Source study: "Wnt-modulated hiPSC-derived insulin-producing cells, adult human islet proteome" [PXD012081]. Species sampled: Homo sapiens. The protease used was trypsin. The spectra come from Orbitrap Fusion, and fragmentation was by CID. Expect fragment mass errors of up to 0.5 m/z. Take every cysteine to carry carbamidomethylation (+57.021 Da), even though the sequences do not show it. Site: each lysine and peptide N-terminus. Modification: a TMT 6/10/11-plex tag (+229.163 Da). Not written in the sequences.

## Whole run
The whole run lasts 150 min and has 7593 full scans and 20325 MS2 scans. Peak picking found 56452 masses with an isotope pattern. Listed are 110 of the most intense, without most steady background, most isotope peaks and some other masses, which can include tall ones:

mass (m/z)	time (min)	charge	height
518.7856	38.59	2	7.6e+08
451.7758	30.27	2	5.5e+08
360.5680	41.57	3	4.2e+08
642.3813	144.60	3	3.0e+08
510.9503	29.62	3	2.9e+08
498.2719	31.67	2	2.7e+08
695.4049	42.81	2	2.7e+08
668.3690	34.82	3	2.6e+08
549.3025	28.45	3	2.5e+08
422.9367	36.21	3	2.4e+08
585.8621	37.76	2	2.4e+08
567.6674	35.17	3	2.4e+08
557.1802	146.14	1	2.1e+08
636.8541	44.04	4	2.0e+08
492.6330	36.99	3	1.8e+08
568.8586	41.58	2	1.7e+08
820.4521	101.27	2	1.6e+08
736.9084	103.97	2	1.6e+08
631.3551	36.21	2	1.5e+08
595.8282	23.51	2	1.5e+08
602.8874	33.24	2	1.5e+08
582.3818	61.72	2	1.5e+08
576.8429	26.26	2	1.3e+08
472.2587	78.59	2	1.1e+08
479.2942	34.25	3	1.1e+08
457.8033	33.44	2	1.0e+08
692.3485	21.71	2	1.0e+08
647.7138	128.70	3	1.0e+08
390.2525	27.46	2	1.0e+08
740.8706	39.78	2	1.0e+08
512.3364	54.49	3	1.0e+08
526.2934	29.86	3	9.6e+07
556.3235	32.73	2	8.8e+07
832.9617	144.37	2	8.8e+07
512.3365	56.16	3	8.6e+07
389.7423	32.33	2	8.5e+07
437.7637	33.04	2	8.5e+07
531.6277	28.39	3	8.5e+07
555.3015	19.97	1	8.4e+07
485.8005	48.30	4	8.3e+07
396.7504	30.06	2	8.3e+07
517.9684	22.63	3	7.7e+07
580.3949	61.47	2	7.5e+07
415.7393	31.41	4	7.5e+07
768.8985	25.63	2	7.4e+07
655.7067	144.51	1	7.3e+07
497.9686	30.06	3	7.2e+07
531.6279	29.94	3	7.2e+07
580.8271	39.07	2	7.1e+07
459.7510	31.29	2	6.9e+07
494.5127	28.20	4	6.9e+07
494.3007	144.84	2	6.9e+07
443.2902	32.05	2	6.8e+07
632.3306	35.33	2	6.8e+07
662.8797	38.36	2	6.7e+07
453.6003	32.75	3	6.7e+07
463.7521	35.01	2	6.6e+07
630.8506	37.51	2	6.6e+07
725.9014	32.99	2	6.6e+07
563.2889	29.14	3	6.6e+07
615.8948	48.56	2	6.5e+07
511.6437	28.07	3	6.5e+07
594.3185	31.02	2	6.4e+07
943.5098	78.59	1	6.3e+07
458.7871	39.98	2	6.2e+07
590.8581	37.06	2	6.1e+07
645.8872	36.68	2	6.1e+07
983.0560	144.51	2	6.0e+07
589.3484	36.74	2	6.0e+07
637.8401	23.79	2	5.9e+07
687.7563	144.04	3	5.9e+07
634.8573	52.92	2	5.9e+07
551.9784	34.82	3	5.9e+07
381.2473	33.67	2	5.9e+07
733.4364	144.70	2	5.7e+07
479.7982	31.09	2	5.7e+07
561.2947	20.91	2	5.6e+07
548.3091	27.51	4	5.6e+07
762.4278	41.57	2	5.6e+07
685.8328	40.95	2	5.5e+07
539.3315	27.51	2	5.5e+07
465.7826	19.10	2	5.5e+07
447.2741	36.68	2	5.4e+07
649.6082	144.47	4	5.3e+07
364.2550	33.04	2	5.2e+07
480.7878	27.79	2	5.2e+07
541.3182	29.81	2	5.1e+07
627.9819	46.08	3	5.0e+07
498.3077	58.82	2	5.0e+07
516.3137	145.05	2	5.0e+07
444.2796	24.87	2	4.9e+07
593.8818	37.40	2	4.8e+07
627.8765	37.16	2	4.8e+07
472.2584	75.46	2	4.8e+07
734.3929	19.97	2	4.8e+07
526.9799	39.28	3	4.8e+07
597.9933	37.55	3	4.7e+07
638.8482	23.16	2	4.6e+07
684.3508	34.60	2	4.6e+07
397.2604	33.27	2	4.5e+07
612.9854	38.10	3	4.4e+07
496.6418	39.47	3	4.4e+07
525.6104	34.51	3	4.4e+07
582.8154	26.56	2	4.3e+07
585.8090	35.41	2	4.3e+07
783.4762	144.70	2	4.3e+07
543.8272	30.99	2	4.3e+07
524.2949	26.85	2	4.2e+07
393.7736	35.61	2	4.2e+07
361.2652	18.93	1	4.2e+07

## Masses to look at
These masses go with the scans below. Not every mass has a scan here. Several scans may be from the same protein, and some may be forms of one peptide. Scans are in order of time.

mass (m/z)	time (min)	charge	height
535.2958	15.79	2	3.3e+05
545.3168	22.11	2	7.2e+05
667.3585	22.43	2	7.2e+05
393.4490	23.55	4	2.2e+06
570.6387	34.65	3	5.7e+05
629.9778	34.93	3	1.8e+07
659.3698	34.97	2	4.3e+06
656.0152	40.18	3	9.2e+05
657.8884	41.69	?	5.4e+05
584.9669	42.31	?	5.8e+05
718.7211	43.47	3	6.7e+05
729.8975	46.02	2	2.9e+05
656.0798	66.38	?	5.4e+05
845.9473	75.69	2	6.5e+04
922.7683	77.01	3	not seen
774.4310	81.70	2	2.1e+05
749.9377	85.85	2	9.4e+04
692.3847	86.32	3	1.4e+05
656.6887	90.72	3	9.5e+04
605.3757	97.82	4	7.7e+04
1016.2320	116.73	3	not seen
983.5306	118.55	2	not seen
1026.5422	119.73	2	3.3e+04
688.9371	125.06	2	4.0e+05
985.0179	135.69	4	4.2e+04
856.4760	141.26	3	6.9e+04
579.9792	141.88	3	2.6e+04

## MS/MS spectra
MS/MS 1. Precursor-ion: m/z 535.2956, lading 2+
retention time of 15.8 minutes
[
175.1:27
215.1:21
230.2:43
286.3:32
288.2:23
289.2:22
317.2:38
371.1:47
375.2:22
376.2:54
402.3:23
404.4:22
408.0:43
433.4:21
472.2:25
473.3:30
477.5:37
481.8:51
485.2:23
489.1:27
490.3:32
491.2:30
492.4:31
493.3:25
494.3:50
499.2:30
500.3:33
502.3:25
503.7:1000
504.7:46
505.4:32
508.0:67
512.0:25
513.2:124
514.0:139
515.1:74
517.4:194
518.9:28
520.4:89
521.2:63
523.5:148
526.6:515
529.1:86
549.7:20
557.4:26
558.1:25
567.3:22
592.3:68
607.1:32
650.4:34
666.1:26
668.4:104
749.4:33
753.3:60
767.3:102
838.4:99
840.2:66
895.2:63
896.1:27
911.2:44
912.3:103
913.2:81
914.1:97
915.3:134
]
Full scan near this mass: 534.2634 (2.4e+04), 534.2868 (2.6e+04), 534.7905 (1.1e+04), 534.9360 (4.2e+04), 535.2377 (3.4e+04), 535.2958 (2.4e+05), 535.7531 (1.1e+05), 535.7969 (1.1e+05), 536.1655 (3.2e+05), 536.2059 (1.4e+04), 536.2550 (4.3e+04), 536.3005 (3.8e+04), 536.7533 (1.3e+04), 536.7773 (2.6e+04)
Ion assignments:
ion	m/z
y1	175.1
y2	288.2
y3	375.2
y7	753.3
b1	317.2
b3	567.3
y5-H2O	485.2
a2	376.2
precursor-H2O²⁺	526.6
ID: SSYAGSLR
Certainty: 0.80
Close rivals: SSFSGISR (confidence 0.10)
Different peptides fit this precursor.

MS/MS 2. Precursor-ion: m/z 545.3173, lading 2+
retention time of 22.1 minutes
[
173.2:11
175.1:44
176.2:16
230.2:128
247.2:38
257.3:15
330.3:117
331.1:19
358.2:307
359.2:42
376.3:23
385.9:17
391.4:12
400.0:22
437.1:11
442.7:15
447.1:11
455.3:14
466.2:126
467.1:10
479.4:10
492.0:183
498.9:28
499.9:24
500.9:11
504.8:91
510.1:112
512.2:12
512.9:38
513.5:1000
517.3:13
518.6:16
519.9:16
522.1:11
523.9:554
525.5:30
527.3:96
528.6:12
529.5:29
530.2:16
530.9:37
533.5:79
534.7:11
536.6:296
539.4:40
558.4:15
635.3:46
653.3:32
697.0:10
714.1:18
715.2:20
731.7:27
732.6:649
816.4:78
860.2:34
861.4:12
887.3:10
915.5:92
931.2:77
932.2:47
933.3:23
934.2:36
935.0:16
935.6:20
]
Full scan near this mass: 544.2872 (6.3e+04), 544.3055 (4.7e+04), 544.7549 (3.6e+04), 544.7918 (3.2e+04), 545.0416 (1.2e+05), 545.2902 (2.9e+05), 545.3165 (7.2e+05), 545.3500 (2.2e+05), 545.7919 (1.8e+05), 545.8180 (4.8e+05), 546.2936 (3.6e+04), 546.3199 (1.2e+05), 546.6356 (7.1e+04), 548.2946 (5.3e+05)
Ion assignments:
ion	m/z
y1	175.1
y6	732.6
b1	358.2
b4	653.3
b5	816.4
b6	915.5
a1	330.3
precursor-H2O²⁺	536.6
b1+i	359.2
ID: QPPTYVR
Certainty: 0.90

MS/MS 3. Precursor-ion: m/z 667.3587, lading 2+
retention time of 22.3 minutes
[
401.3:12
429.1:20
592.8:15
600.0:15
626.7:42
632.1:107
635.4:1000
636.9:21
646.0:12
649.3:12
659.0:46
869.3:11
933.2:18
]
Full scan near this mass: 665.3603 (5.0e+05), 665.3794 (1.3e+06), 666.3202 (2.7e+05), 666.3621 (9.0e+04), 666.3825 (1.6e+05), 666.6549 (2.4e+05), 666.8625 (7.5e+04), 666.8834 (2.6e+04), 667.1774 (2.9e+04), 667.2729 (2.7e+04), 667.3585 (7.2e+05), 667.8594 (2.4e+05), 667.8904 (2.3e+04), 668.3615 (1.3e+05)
Ion assignments:
ion	m/z
y3	401.3
ID: NM(ox)QNAEIIR
Certainty: 0.60

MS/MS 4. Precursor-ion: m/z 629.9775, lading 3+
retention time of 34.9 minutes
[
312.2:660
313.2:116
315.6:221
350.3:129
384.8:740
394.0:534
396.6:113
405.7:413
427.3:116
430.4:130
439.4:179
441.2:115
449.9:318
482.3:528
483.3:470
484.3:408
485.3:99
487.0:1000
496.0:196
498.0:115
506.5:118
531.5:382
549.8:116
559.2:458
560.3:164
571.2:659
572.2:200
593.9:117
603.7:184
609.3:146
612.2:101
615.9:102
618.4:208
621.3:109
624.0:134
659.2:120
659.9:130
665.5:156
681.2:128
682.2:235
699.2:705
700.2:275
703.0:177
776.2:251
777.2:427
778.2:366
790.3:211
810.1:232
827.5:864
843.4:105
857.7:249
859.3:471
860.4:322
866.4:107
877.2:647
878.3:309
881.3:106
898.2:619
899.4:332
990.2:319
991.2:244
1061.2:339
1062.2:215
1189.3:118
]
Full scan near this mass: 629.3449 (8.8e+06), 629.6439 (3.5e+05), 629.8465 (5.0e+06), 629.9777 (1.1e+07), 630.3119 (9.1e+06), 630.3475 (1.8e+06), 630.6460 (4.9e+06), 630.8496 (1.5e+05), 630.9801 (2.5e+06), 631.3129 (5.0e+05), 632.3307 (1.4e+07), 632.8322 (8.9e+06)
Ion assignments:
ion	m/z
y2	312.2
y3	427.3
y5	571.2
y6	699.2
y6²⁺	350.3
y7	827.5
y8	898.2
y8²⁺	449.9
y9²⁺	506.5
y10²⁺	549.8
y12²⁺	665.5
b2	430.4
b3	559.2
b5	790.3
b6	877.2
b7²⁺	496.0
b8²⁺	531.5
b10²⁺	659.2
b11²⁺	703.0
b14²⁺	857.7
y6-H2O	681.2
y6-NH3	682.2
b4-H2O	612.2
y13³⁺ or b7-H2O²⁺	487.0
precursor-H2O³⁺	624.0
b3+i	560.3
y5+i	572.2
y6+i	700.2
b6+i	878.3
ID: ISEACSLAQQSGDHR
Certainty: 0.99

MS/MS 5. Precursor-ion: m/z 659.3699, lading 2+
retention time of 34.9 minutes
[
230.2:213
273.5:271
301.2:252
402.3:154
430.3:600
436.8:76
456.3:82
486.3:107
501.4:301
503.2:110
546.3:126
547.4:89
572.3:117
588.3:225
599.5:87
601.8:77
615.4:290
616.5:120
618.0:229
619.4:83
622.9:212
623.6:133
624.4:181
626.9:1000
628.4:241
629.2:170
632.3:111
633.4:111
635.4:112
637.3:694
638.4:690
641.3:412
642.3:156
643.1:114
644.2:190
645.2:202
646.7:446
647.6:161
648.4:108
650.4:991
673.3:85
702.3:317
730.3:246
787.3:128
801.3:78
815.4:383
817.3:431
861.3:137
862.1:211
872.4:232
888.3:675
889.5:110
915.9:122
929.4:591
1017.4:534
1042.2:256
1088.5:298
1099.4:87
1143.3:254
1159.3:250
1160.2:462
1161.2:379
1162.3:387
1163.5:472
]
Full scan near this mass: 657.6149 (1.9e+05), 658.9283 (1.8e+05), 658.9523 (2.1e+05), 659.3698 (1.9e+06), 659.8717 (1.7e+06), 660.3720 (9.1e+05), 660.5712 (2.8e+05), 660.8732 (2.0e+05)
Ion assignments:
ion	m/z
y5	503.2
y7	673.3
y8	730.3
y9	817.3
y10	888.3
y11	1017.4
b1	301.2
b2	430.3
b3	501.4
b4	588.3
b5	645.2
b6	702.3
b7	815.4
b8	872.4
b9	929.4
y5-NH3	486.3
a2	402.3
precursor-H2O²⁺	650.4
ID: AEASGGLGGLTR
Certainty: 0.99

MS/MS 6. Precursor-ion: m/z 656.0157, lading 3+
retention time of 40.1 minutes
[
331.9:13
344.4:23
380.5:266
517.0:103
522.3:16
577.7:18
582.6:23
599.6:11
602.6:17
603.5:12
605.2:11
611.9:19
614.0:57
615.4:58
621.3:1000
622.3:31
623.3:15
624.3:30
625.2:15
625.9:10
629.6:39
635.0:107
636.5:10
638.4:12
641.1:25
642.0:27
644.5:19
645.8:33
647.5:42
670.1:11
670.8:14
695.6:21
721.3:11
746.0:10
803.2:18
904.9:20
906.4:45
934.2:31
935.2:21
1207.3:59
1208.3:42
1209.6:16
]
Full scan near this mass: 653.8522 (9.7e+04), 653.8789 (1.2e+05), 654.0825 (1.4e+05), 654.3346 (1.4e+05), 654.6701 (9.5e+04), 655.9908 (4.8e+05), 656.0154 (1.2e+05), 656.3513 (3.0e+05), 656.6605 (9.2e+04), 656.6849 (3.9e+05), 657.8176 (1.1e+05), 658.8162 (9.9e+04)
Ion assignments:
ion	m/z
y7	803.2
y8	934.2
y11	1207.3
b3²⁺	380.5
b6²⁺ or y9-NH3²⁺	517.0
y8+i	935.2
y11+i	1208.3
ID: GKN(deam)ASDMPETITSR
Certainty: 0.45

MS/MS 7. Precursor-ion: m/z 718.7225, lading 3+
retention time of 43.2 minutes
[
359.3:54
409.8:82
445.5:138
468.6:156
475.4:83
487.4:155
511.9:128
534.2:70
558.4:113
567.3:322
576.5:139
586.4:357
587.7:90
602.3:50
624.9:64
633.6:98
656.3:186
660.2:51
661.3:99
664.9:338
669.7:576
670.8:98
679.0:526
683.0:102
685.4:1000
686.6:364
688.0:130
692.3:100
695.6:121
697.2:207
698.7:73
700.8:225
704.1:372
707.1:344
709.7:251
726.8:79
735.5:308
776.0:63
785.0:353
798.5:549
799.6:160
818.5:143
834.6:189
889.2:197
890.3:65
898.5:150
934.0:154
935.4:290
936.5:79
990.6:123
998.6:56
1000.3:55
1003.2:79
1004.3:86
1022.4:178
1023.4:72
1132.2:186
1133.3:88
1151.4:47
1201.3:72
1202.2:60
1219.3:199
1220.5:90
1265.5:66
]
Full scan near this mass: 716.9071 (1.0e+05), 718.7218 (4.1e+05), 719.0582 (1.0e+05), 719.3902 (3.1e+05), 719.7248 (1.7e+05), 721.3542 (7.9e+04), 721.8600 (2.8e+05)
Ion assignments:
ion	m/z
y3	359.3
y4	487.4
y5	586.4
y6	685.4
y7	798.5
y8	935.4
y9	1022.4
y9²⁺	511.9
y10	1151.4
y10²⁺	576.5
y11	1265.5
y11²⁺	633.6
b5	704.1
b7	889.2
b8	1003.2
b9	1132.2
b10	1219.3
b11²⁺	679.0
b12²⁺	735.5
b13²⁺	785.0
b14²⁺	834.6
b15²⁺	898.5
b16²⁺	934.0
b17²⁺	990.6
b11-H2O²⁺	669.7
y6+i	686.6
y7+i	799.6
b7+i	890.3
y8+i	936.5
y9+i	1023.4
b9+i	1133.3
b10+i	1220.5
ID: SGTTQNANESHIVVQALR
Certainty: 0.99

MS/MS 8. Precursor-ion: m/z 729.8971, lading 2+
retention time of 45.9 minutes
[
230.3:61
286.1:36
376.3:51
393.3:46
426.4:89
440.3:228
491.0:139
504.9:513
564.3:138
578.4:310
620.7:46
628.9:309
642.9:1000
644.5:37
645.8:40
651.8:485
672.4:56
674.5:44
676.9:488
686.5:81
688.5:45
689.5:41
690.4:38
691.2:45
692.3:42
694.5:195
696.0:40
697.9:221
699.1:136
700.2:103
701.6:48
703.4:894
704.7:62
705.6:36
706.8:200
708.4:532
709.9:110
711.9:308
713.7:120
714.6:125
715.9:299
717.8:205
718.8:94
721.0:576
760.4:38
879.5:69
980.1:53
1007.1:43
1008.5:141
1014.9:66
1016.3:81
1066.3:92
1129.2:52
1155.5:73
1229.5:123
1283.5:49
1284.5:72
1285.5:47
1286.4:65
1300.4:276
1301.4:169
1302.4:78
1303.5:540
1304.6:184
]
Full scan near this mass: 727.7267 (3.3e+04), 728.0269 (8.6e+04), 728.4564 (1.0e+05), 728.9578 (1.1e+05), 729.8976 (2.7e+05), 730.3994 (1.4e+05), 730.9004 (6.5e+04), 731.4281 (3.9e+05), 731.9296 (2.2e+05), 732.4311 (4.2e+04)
Ion assignments:
ion	m/z
y6	703.4
b10²⁺	578.4
b11	1284.5
b11²⁺	642.9
y2-H2O	286.1
precursor-H2O²⁺	721.0
b11+i	1285.5
ID: GEAGVIGERGER
Certainty: 0.55

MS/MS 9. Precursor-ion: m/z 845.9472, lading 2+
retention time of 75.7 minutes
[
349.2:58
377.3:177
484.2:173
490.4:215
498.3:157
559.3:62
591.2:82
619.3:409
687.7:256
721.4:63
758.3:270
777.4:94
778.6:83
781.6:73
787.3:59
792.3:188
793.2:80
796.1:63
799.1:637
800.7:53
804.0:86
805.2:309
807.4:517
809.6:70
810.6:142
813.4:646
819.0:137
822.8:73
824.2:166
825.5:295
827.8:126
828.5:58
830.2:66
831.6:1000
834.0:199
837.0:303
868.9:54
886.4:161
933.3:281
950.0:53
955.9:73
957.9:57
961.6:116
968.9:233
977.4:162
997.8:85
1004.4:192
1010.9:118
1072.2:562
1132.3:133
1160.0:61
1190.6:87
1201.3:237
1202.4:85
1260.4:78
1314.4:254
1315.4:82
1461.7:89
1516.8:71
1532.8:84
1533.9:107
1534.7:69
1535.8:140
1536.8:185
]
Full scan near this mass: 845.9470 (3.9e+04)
Ion assignments:
ion	m/z
y4	559.3
y6	758.3
y7	886.4
y8	1072.2
y9	1201.3
y10	1314.4
b1	377.3
b2	490.4
b3	619.3
b4	805.2
b5	933.3
b6	1004.4
b7	1132.3
b8	1260.4
b10	1516.8
b4-H2O	787.3
a1	349.2
a3	591.2
a4	777.4
precursor-H2O²⁺	837.0
y9+i	1202.4
y10+i	1315.4
ID: FLEWQAQQQQR
Certainty: 0.99

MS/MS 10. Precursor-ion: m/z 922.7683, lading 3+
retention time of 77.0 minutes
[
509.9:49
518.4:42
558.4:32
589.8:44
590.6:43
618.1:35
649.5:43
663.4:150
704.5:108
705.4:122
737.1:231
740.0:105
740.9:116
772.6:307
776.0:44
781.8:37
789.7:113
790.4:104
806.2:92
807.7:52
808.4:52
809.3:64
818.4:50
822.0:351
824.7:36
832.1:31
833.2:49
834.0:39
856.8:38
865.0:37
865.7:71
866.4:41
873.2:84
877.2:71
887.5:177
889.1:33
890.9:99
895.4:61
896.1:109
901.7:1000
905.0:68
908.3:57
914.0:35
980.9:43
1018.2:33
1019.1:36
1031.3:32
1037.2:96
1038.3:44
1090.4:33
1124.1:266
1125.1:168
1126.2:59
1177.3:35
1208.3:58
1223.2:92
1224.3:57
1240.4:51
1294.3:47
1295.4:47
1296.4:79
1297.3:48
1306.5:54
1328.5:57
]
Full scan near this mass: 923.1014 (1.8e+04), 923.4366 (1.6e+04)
Ion assignments:
ion	m/z
y5	705.4
y6	806.2
y7	877.2
y8	1037.2
y9	1124.1
y10	1223.2
y11	1294.3
y18²⁺	1090.4
b3	818.4
b7²⁺	663.4
b8²⁺	737.1
b9²⁺	772.6
b10²⁺	822.0
b13²⁺	980.9
b14²⁺	1031.3
b18²⁺	1296.4
a3	790.4
y8+i	1038.3
y9+i	1125.1
y10+i	1224.3
y11+i	1295.4
ID: KACAECFM(ox)AVSCATCQEIR
Certainty: 0.99

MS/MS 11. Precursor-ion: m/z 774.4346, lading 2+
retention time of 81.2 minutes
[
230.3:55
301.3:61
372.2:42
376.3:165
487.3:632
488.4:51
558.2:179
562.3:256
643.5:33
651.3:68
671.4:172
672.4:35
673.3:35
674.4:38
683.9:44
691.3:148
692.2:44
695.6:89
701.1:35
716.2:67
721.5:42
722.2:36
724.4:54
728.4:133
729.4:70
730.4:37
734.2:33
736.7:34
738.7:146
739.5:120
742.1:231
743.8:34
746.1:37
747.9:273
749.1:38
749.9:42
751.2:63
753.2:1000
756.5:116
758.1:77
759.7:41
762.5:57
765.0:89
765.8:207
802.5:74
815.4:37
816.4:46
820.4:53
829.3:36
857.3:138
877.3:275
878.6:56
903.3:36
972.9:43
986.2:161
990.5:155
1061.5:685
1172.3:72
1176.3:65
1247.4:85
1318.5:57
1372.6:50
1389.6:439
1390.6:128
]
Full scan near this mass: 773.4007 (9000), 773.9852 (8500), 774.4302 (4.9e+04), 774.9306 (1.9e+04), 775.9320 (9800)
Ion assignments:
ion	m/z
y1	376.3
y2	562.3
y3	691.3
y4	820.4
y5	877.3
y6	990.5
y7	1061.5
y9	1247.4
b1	301.3
b2	372.2
b3	487.3
b4	558.2
b5	671.4
b6	728.4
b7	857.3
b8	986.2
y3-NH3	674.4
y4-H2O	802.5
a7	829.3
b3+i	488.4
b5+i	672.4
y3+i	692.2
b6+i	729.4
ID: AADALGEEWK
Certainty: 0.90

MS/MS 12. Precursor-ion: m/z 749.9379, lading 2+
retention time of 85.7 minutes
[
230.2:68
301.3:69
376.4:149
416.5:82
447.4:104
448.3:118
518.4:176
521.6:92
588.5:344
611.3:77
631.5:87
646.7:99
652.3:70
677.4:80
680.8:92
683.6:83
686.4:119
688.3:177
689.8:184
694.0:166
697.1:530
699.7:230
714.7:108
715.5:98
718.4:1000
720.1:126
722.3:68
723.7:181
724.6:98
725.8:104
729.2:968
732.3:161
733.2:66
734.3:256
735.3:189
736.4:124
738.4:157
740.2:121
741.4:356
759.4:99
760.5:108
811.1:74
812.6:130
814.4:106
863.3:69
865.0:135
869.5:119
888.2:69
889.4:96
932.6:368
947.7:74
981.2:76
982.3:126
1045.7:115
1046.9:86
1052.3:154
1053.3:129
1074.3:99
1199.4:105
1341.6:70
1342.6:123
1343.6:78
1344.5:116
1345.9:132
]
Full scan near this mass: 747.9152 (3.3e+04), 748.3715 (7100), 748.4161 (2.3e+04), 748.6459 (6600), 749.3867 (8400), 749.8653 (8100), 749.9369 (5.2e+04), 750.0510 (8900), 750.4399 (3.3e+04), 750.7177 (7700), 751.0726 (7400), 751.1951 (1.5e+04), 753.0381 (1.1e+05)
Ion assignments:
ion	m/z
y1	376.4
y2	447.4
y3	518.4
y4	631.5
y5	688.3
y6	759.4
b1	301.3
b2	448.3
b3	611.3
b4	740.2
b4-H2O	722.3
ID: AFYEAGIAAK
Certainty: 0.90

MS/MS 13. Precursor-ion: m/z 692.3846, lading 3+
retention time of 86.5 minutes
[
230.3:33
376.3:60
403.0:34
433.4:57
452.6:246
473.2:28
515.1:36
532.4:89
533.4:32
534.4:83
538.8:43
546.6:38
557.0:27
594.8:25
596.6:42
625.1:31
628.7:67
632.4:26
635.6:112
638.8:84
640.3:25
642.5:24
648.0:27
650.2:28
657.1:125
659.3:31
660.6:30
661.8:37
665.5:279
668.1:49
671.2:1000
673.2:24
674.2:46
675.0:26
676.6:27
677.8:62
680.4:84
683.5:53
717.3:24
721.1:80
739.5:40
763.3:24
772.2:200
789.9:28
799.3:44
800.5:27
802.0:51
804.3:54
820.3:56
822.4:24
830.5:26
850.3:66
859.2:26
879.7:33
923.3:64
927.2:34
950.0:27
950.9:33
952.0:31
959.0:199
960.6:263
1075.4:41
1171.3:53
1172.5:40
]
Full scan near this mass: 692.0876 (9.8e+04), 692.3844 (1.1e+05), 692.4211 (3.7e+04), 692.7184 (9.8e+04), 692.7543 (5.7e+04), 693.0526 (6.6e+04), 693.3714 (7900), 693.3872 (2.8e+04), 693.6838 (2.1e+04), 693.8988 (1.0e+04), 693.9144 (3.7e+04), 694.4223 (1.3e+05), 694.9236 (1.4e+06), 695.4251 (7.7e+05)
Ion assignments:
ion	m/z
y1	376.3
y2	433.4
y3	534.4
y4	635.6
b9²⁺	657.1
b10²⁺	721.1
ID: LREM(ox)FGLYGQTTGK
Certainty: 0.99

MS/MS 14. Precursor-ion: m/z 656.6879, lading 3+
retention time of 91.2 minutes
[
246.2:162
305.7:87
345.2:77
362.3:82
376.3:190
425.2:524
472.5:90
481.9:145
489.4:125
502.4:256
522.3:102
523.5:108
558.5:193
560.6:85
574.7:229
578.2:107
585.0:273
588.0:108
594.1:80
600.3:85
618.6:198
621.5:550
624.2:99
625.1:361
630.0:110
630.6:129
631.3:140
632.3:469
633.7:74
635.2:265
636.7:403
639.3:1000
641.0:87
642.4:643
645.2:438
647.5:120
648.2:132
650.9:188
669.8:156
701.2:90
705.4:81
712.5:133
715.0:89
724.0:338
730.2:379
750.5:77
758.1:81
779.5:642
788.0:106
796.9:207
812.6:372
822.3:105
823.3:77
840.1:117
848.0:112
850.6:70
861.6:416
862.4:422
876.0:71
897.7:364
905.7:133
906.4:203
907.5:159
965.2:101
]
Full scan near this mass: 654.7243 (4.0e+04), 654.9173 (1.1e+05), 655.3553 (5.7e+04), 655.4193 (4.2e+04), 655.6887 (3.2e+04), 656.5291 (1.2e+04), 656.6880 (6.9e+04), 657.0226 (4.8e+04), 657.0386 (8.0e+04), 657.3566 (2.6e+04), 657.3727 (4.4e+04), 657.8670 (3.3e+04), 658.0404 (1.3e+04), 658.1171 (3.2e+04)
Ion assignments:
ion	m/z
y2	246.2
y4	522.3
y7	906.4
y8²⁺	502.4
y13²⁺	812.6
b1	345.2
b3²⁺	305.7
b4²⁺	362.3
b10²⁺	724.0
b12²⁺	862.4
b13²⁺	897.7
b4-H2O	705.4
precursor-H2O³⁺	650.9
ID: DHQLLEPIRDFEAR
Certainty: 0.55

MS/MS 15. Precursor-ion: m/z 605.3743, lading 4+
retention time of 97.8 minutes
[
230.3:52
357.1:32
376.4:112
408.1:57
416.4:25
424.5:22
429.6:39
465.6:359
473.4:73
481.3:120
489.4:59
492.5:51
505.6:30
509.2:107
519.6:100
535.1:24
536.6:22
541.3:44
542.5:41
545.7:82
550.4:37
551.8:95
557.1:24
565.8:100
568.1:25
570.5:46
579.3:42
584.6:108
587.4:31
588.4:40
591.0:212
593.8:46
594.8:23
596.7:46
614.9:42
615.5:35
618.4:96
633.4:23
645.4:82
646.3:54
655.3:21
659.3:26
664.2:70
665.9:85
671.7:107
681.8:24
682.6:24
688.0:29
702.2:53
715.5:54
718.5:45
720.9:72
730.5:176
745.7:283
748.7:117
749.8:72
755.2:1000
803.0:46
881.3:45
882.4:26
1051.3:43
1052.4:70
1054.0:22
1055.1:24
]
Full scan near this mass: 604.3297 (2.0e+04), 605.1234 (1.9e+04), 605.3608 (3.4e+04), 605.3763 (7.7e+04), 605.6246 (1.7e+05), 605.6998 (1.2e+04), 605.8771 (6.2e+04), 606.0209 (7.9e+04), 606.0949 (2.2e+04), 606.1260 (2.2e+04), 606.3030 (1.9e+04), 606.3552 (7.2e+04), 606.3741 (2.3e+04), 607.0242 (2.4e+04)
Ion assignments:
ion	m/z
y1	376.4
y5²⁺	545.7
y7²⁺	645.4
y9²⁺	745.7
y10²⁺	803.0
b1	587.4
b4²⁺	465.6
b5²⁺	509.2
b6²⁺	565.8
b8²⁺	665.9
y2-H2O	715.5
ID: KLNDSIAEELNKK
Certainty: 0.99

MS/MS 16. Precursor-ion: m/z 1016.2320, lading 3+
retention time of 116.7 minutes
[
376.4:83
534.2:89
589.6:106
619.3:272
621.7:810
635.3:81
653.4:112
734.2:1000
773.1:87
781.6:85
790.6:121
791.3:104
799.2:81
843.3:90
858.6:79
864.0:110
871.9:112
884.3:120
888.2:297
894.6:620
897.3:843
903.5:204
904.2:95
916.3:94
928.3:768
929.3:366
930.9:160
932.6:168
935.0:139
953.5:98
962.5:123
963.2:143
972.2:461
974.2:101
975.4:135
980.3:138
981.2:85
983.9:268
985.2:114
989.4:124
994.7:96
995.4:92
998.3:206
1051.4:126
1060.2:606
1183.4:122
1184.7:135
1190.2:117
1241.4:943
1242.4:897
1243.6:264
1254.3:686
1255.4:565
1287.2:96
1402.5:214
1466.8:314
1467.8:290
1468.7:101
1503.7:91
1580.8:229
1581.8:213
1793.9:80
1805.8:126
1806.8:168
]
Ion assignments:
ion	m/z
y10	1241.4
y10²⁺	621.7
y13	1466.8
y13²⁺	734.2
y17²⁺	897.3
y18²⁺	932.6
y21²⁺	1060.2
b9	928.3
b12	1183.4
b13	1254.3
b17²⁺	790.6
b20	1805.8
b20²⁺	903.5
y7-H2O	916.3
b19-H2O²⁺	858.6
b20-H2O²⁺	894.6
b9+i	929.3
y10+i	1242.4
b13+i	1255.4
y13+i	1467.8
b20+i	1806.8
ID: GAAAAATGQPGTAPAGTPGAPPLAGM(ox)AIVK
Certainty: 0.60

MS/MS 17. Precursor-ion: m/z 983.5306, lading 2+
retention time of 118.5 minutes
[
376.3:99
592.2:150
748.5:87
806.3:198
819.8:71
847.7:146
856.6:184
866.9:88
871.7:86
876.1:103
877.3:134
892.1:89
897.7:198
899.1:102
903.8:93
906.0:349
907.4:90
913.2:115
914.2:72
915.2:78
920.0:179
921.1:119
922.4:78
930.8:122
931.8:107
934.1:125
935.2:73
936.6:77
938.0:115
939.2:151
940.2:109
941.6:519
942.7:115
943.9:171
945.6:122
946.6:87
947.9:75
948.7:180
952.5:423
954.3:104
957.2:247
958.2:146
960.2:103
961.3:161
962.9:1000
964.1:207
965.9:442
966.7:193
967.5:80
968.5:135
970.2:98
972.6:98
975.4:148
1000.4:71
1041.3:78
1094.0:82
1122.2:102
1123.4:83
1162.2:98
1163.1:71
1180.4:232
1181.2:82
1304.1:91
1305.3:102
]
Ion assignments:
ion	m/z
y1	376.3
y3	592.2
b4	748.5
ID: FLEEGNLEAAASEK
Certainty: 0.65

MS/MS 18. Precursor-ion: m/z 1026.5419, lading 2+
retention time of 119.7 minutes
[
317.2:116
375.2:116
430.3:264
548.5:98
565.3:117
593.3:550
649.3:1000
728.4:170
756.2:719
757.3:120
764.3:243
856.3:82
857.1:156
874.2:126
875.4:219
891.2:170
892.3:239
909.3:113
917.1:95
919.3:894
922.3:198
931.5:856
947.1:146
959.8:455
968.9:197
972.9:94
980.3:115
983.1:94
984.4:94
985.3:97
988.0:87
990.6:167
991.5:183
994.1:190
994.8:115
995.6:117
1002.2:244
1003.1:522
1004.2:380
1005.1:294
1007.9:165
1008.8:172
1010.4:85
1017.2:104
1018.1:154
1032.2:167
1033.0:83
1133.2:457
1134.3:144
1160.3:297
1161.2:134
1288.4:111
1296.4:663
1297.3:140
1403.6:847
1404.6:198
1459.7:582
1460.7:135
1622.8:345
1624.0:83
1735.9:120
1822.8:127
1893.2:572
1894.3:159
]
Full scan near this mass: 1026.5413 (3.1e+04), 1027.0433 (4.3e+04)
Ion assignments:
ion	m/z
y3	548.5
y4	649.3
y5	764.3
y6	892.3
y8	1133.2
y9	1296.4
y10	1459.7
y11	1622.8
y12	1735.9
b1	317.2
b2	430.3
b3	593.3
b4	756.2
b5	919.3
b6	1032.2
b8	1288.4
b9	1403.6
b11²⁺	931.5
b12²⁺	959.8
y6-NH3	875.4
a3	565.3
a4	728.4
b4+i	757.3
y8+i	1134.3
y9+i	1297.3
b9+i	1404.6
y10+i	1460.7
ID: SLYYYIQQDTKGD
Certainty: 0.99

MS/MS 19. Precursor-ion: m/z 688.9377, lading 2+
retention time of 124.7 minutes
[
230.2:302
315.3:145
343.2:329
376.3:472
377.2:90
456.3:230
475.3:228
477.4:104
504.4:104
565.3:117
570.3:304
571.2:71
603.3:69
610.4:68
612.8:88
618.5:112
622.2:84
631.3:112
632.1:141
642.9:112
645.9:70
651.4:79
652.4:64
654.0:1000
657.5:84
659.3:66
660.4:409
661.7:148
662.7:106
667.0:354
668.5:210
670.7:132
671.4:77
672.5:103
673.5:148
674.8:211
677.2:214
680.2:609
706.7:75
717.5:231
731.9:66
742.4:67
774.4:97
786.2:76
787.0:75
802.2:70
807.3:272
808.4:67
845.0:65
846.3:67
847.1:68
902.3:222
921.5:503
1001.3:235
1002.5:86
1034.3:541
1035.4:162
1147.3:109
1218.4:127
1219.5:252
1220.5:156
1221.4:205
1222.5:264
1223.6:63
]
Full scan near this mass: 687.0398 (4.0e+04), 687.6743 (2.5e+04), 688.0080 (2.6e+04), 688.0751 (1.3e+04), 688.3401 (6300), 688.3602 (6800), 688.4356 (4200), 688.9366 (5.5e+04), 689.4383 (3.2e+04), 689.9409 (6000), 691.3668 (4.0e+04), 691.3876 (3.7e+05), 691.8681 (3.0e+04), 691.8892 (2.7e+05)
Ion assignments:
ion	m/z
y1	376.3
y2	475.3
y3	603.3
y4	660.4
y6	921.5
b1	343.2
b2	456.3
b3	570.3
b4	717.5
b5	774.4
b6	902.3
a1	315.3
precursor-H2O²⁺	680.2
y1+i	377.2
b3+i	571.2
ID: ILNFGQVK
Certainty: 0.98

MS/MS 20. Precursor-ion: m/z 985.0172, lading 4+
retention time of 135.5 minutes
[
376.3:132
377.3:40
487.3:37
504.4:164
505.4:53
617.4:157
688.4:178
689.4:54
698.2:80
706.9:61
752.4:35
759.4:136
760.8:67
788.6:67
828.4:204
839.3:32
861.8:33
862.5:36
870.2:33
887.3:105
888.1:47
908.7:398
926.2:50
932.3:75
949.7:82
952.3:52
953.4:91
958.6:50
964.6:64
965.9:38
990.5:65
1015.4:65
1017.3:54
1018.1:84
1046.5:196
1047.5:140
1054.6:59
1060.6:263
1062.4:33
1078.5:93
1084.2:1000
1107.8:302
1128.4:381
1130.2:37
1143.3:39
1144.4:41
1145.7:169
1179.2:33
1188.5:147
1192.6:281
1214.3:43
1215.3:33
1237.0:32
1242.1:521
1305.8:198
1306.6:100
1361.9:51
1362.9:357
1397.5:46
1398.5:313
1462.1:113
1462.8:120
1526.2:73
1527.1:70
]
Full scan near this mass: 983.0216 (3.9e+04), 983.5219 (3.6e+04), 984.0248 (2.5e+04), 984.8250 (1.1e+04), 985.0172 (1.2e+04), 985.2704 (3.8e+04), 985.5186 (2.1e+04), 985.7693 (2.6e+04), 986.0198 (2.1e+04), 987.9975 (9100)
Ion assignments:
ion	m/z
y1	376.3
y2	504.4
y3	617.4
y4	688.4
y5	759.4
y6	887.3
y7	1015.4
b9²⁺	706.9
b10²⁺	788.6
b14²⁺	1046.5
b15²⁺	1128.4
b16²⁺	1192.6
b17²⁺	1242.1
b18²⁺	1305.8
b21²⁺	1462.1
y2-NH3	487.3
a5	828.4
y17²⁺ or y25-H2O³⁺	1107.8
y1+i	377.3
y2+i	505.4
y4+i	689.4
ID: QLQEQHYQQYM(ox)QQLYQVQLAQQQAALQK
Certainty: 0.99

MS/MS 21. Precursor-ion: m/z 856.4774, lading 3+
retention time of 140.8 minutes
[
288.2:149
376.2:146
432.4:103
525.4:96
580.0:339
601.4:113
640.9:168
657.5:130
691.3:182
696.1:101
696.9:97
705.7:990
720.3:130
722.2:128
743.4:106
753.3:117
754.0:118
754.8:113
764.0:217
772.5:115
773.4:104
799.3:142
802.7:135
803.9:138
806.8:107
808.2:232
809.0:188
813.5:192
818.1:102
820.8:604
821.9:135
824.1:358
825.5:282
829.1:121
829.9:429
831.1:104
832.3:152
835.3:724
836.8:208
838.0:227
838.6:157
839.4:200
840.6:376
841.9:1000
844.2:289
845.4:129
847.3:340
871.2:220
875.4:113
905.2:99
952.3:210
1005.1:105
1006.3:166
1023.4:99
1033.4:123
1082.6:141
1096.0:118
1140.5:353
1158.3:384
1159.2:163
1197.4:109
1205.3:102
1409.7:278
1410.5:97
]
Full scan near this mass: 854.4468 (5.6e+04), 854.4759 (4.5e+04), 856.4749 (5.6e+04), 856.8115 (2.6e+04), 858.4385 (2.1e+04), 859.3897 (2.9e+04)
Ion assignments:
ion	m/z
y2	288.2
y6	722.2
y7	835.3
y10	1158.3
y10²⁺	580.0
b3²⁺	432.4
b5²⁺	525.4
b8²⁺	640.9
b9	1409.7
b9²⁺	705.7
b10²⁺	754.0
b14²⁺	952.3
b15²⁺	1033.4
b17²⁺	1140.5
b18²⁺	1197.4
b3-H2O	845.4
y10+i	1159.2
b9+i	1410.5
ID: KYIVSSGSEPPELGYVDIR
Certainty: 0.99

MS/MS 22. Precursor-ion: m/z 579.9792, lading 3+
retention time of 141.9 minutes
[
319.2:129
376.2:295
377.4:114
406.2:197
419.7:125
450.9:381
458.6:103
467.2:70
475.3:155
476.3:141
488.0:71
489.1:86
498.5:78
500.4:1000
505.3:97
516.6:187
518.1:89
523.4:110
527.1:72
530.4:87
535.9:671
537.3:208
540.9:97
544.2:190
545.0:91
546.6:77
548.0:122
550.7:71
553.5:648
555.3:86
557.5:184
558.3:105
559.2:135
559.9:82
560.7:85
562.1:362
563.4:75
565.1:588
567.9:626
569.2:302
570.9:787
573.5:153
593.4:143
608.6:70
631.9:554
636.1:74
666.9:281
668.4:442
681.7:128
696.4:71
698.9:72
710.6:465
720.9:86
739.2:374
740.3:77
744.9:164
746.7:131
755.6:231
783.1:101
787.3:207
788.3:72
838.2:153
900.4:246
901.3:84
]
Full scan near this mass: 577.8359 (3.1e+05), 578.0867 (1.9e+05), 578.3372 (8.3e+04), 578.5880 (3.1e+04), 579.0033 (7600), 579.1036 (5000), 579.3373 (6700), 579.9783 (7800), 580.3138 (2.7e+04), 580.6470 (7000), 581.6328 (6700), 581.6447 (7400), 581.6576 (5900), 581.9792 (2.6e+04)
Ion assignments:
ion	m/z
y3	319.2
y4	406.2
y5	553.5
y6	668.4
y7	739.2
y8	838.2
y8²⁺	419.7
b3	559.2
b5	787.3
b6	900.4
b7²⁺	500.4
b8²⁺	535.9
b9²⁺	593.4
b10²⁺	666.9
b11²⁺	710.6
y9-H2O²⁺	467.2
y13-H2O²⁺	696.4
y7+i	740.3
b5+i	788.3
b6+i	901.3
ID: VETDIIVADFSSGR
Certainty: 0.99

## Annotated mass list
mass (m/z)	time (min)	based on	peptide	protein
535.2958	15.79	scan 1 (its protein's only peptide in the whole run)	SSYAGSLR (uncertain)	STON1, if the peptide is right (rests on one peptide)
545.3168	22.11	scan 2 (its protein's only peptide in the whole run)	QPPTYVR	LMF2 (rests on one peptide)
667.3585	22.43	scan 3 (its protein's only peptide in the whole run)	NM(ox)QNAEIIR (uncertain)	STAG1, if the peptide is right (rests on one peptide)
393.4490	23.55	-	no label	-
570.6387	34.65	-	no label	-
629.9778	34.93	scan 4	ISEACSLAQQSGDHR	NUP98
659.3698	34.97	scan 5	AEASGGLGGLTR	TARS2
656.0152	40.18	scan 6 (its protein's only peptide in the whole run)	GKN(deam)ASDMPETITSR (only a guess)	HM13, if the peptide is right (rests on one peptide)
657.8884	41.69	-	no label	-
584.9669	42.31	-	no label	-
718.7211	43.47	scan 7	SGTTQNANESHIVVQALR	DYNC2H1
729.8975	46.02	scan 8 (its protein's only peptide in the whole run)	GEAGVIGERGER (uncertain)	FCN1, if the peptide is right (rests on one peptide)
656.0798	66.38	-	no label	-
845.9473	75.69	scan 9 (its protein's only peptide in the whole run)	FLEWQAQQQQR	MNT (rests on one peptide)
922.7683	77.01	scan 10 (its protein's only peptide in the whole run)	KACAECFM(ox)AVSCATCQEIR	PPP4R1 (rests on one peptide)
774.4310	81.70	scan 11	AADALGEEWK	RPS6
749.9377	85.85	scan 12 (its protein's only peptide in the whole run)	AFYEAGIAAK	IFT172 (rests on one peptide)
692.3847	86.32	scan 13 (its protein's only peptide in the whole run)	LREM(ox)FGLYGQTTGK	SAR1B (rests on one peptide)
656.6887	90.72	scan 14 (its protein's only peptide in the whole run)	DHQLLEPIRDFEAR (uncertain)	TRIM29, if the peptide is right (rests on one peptide)
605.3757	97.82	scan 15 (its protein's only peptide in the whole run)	KLNDSIAEELNKK	POLR3H (rests on one peptide)
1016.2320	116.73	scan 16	GAAAAATGQPGTAPAGTPGAPPLAGM(ox)AIVK (uncertain)	TRIM28, if the peptide is right
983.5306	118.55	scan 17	FLEEGNLEAAASEK (uncertain)	OSBPL6 (or a close relative), if the peptide is right
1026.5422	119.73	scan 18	SLYYYIQQDTKGD	ANXA2 (or a close relative)
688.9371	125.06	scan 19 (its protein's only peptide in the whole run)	ILNFGQVK	PISD (rests on one peptide)
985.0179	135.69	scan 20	QLQEQHYQQYM(ox)QQLYQVQLAQQQAALQK	ACBD3
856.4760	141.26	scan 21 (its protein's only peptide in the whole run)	KYIVSSGSEPPELGYVDIR	JADE1 (rests on one peptide)
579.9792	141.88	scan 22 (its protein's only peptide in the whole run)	VETDIIVADFSSGR	HSDL1 (rests on one peptide)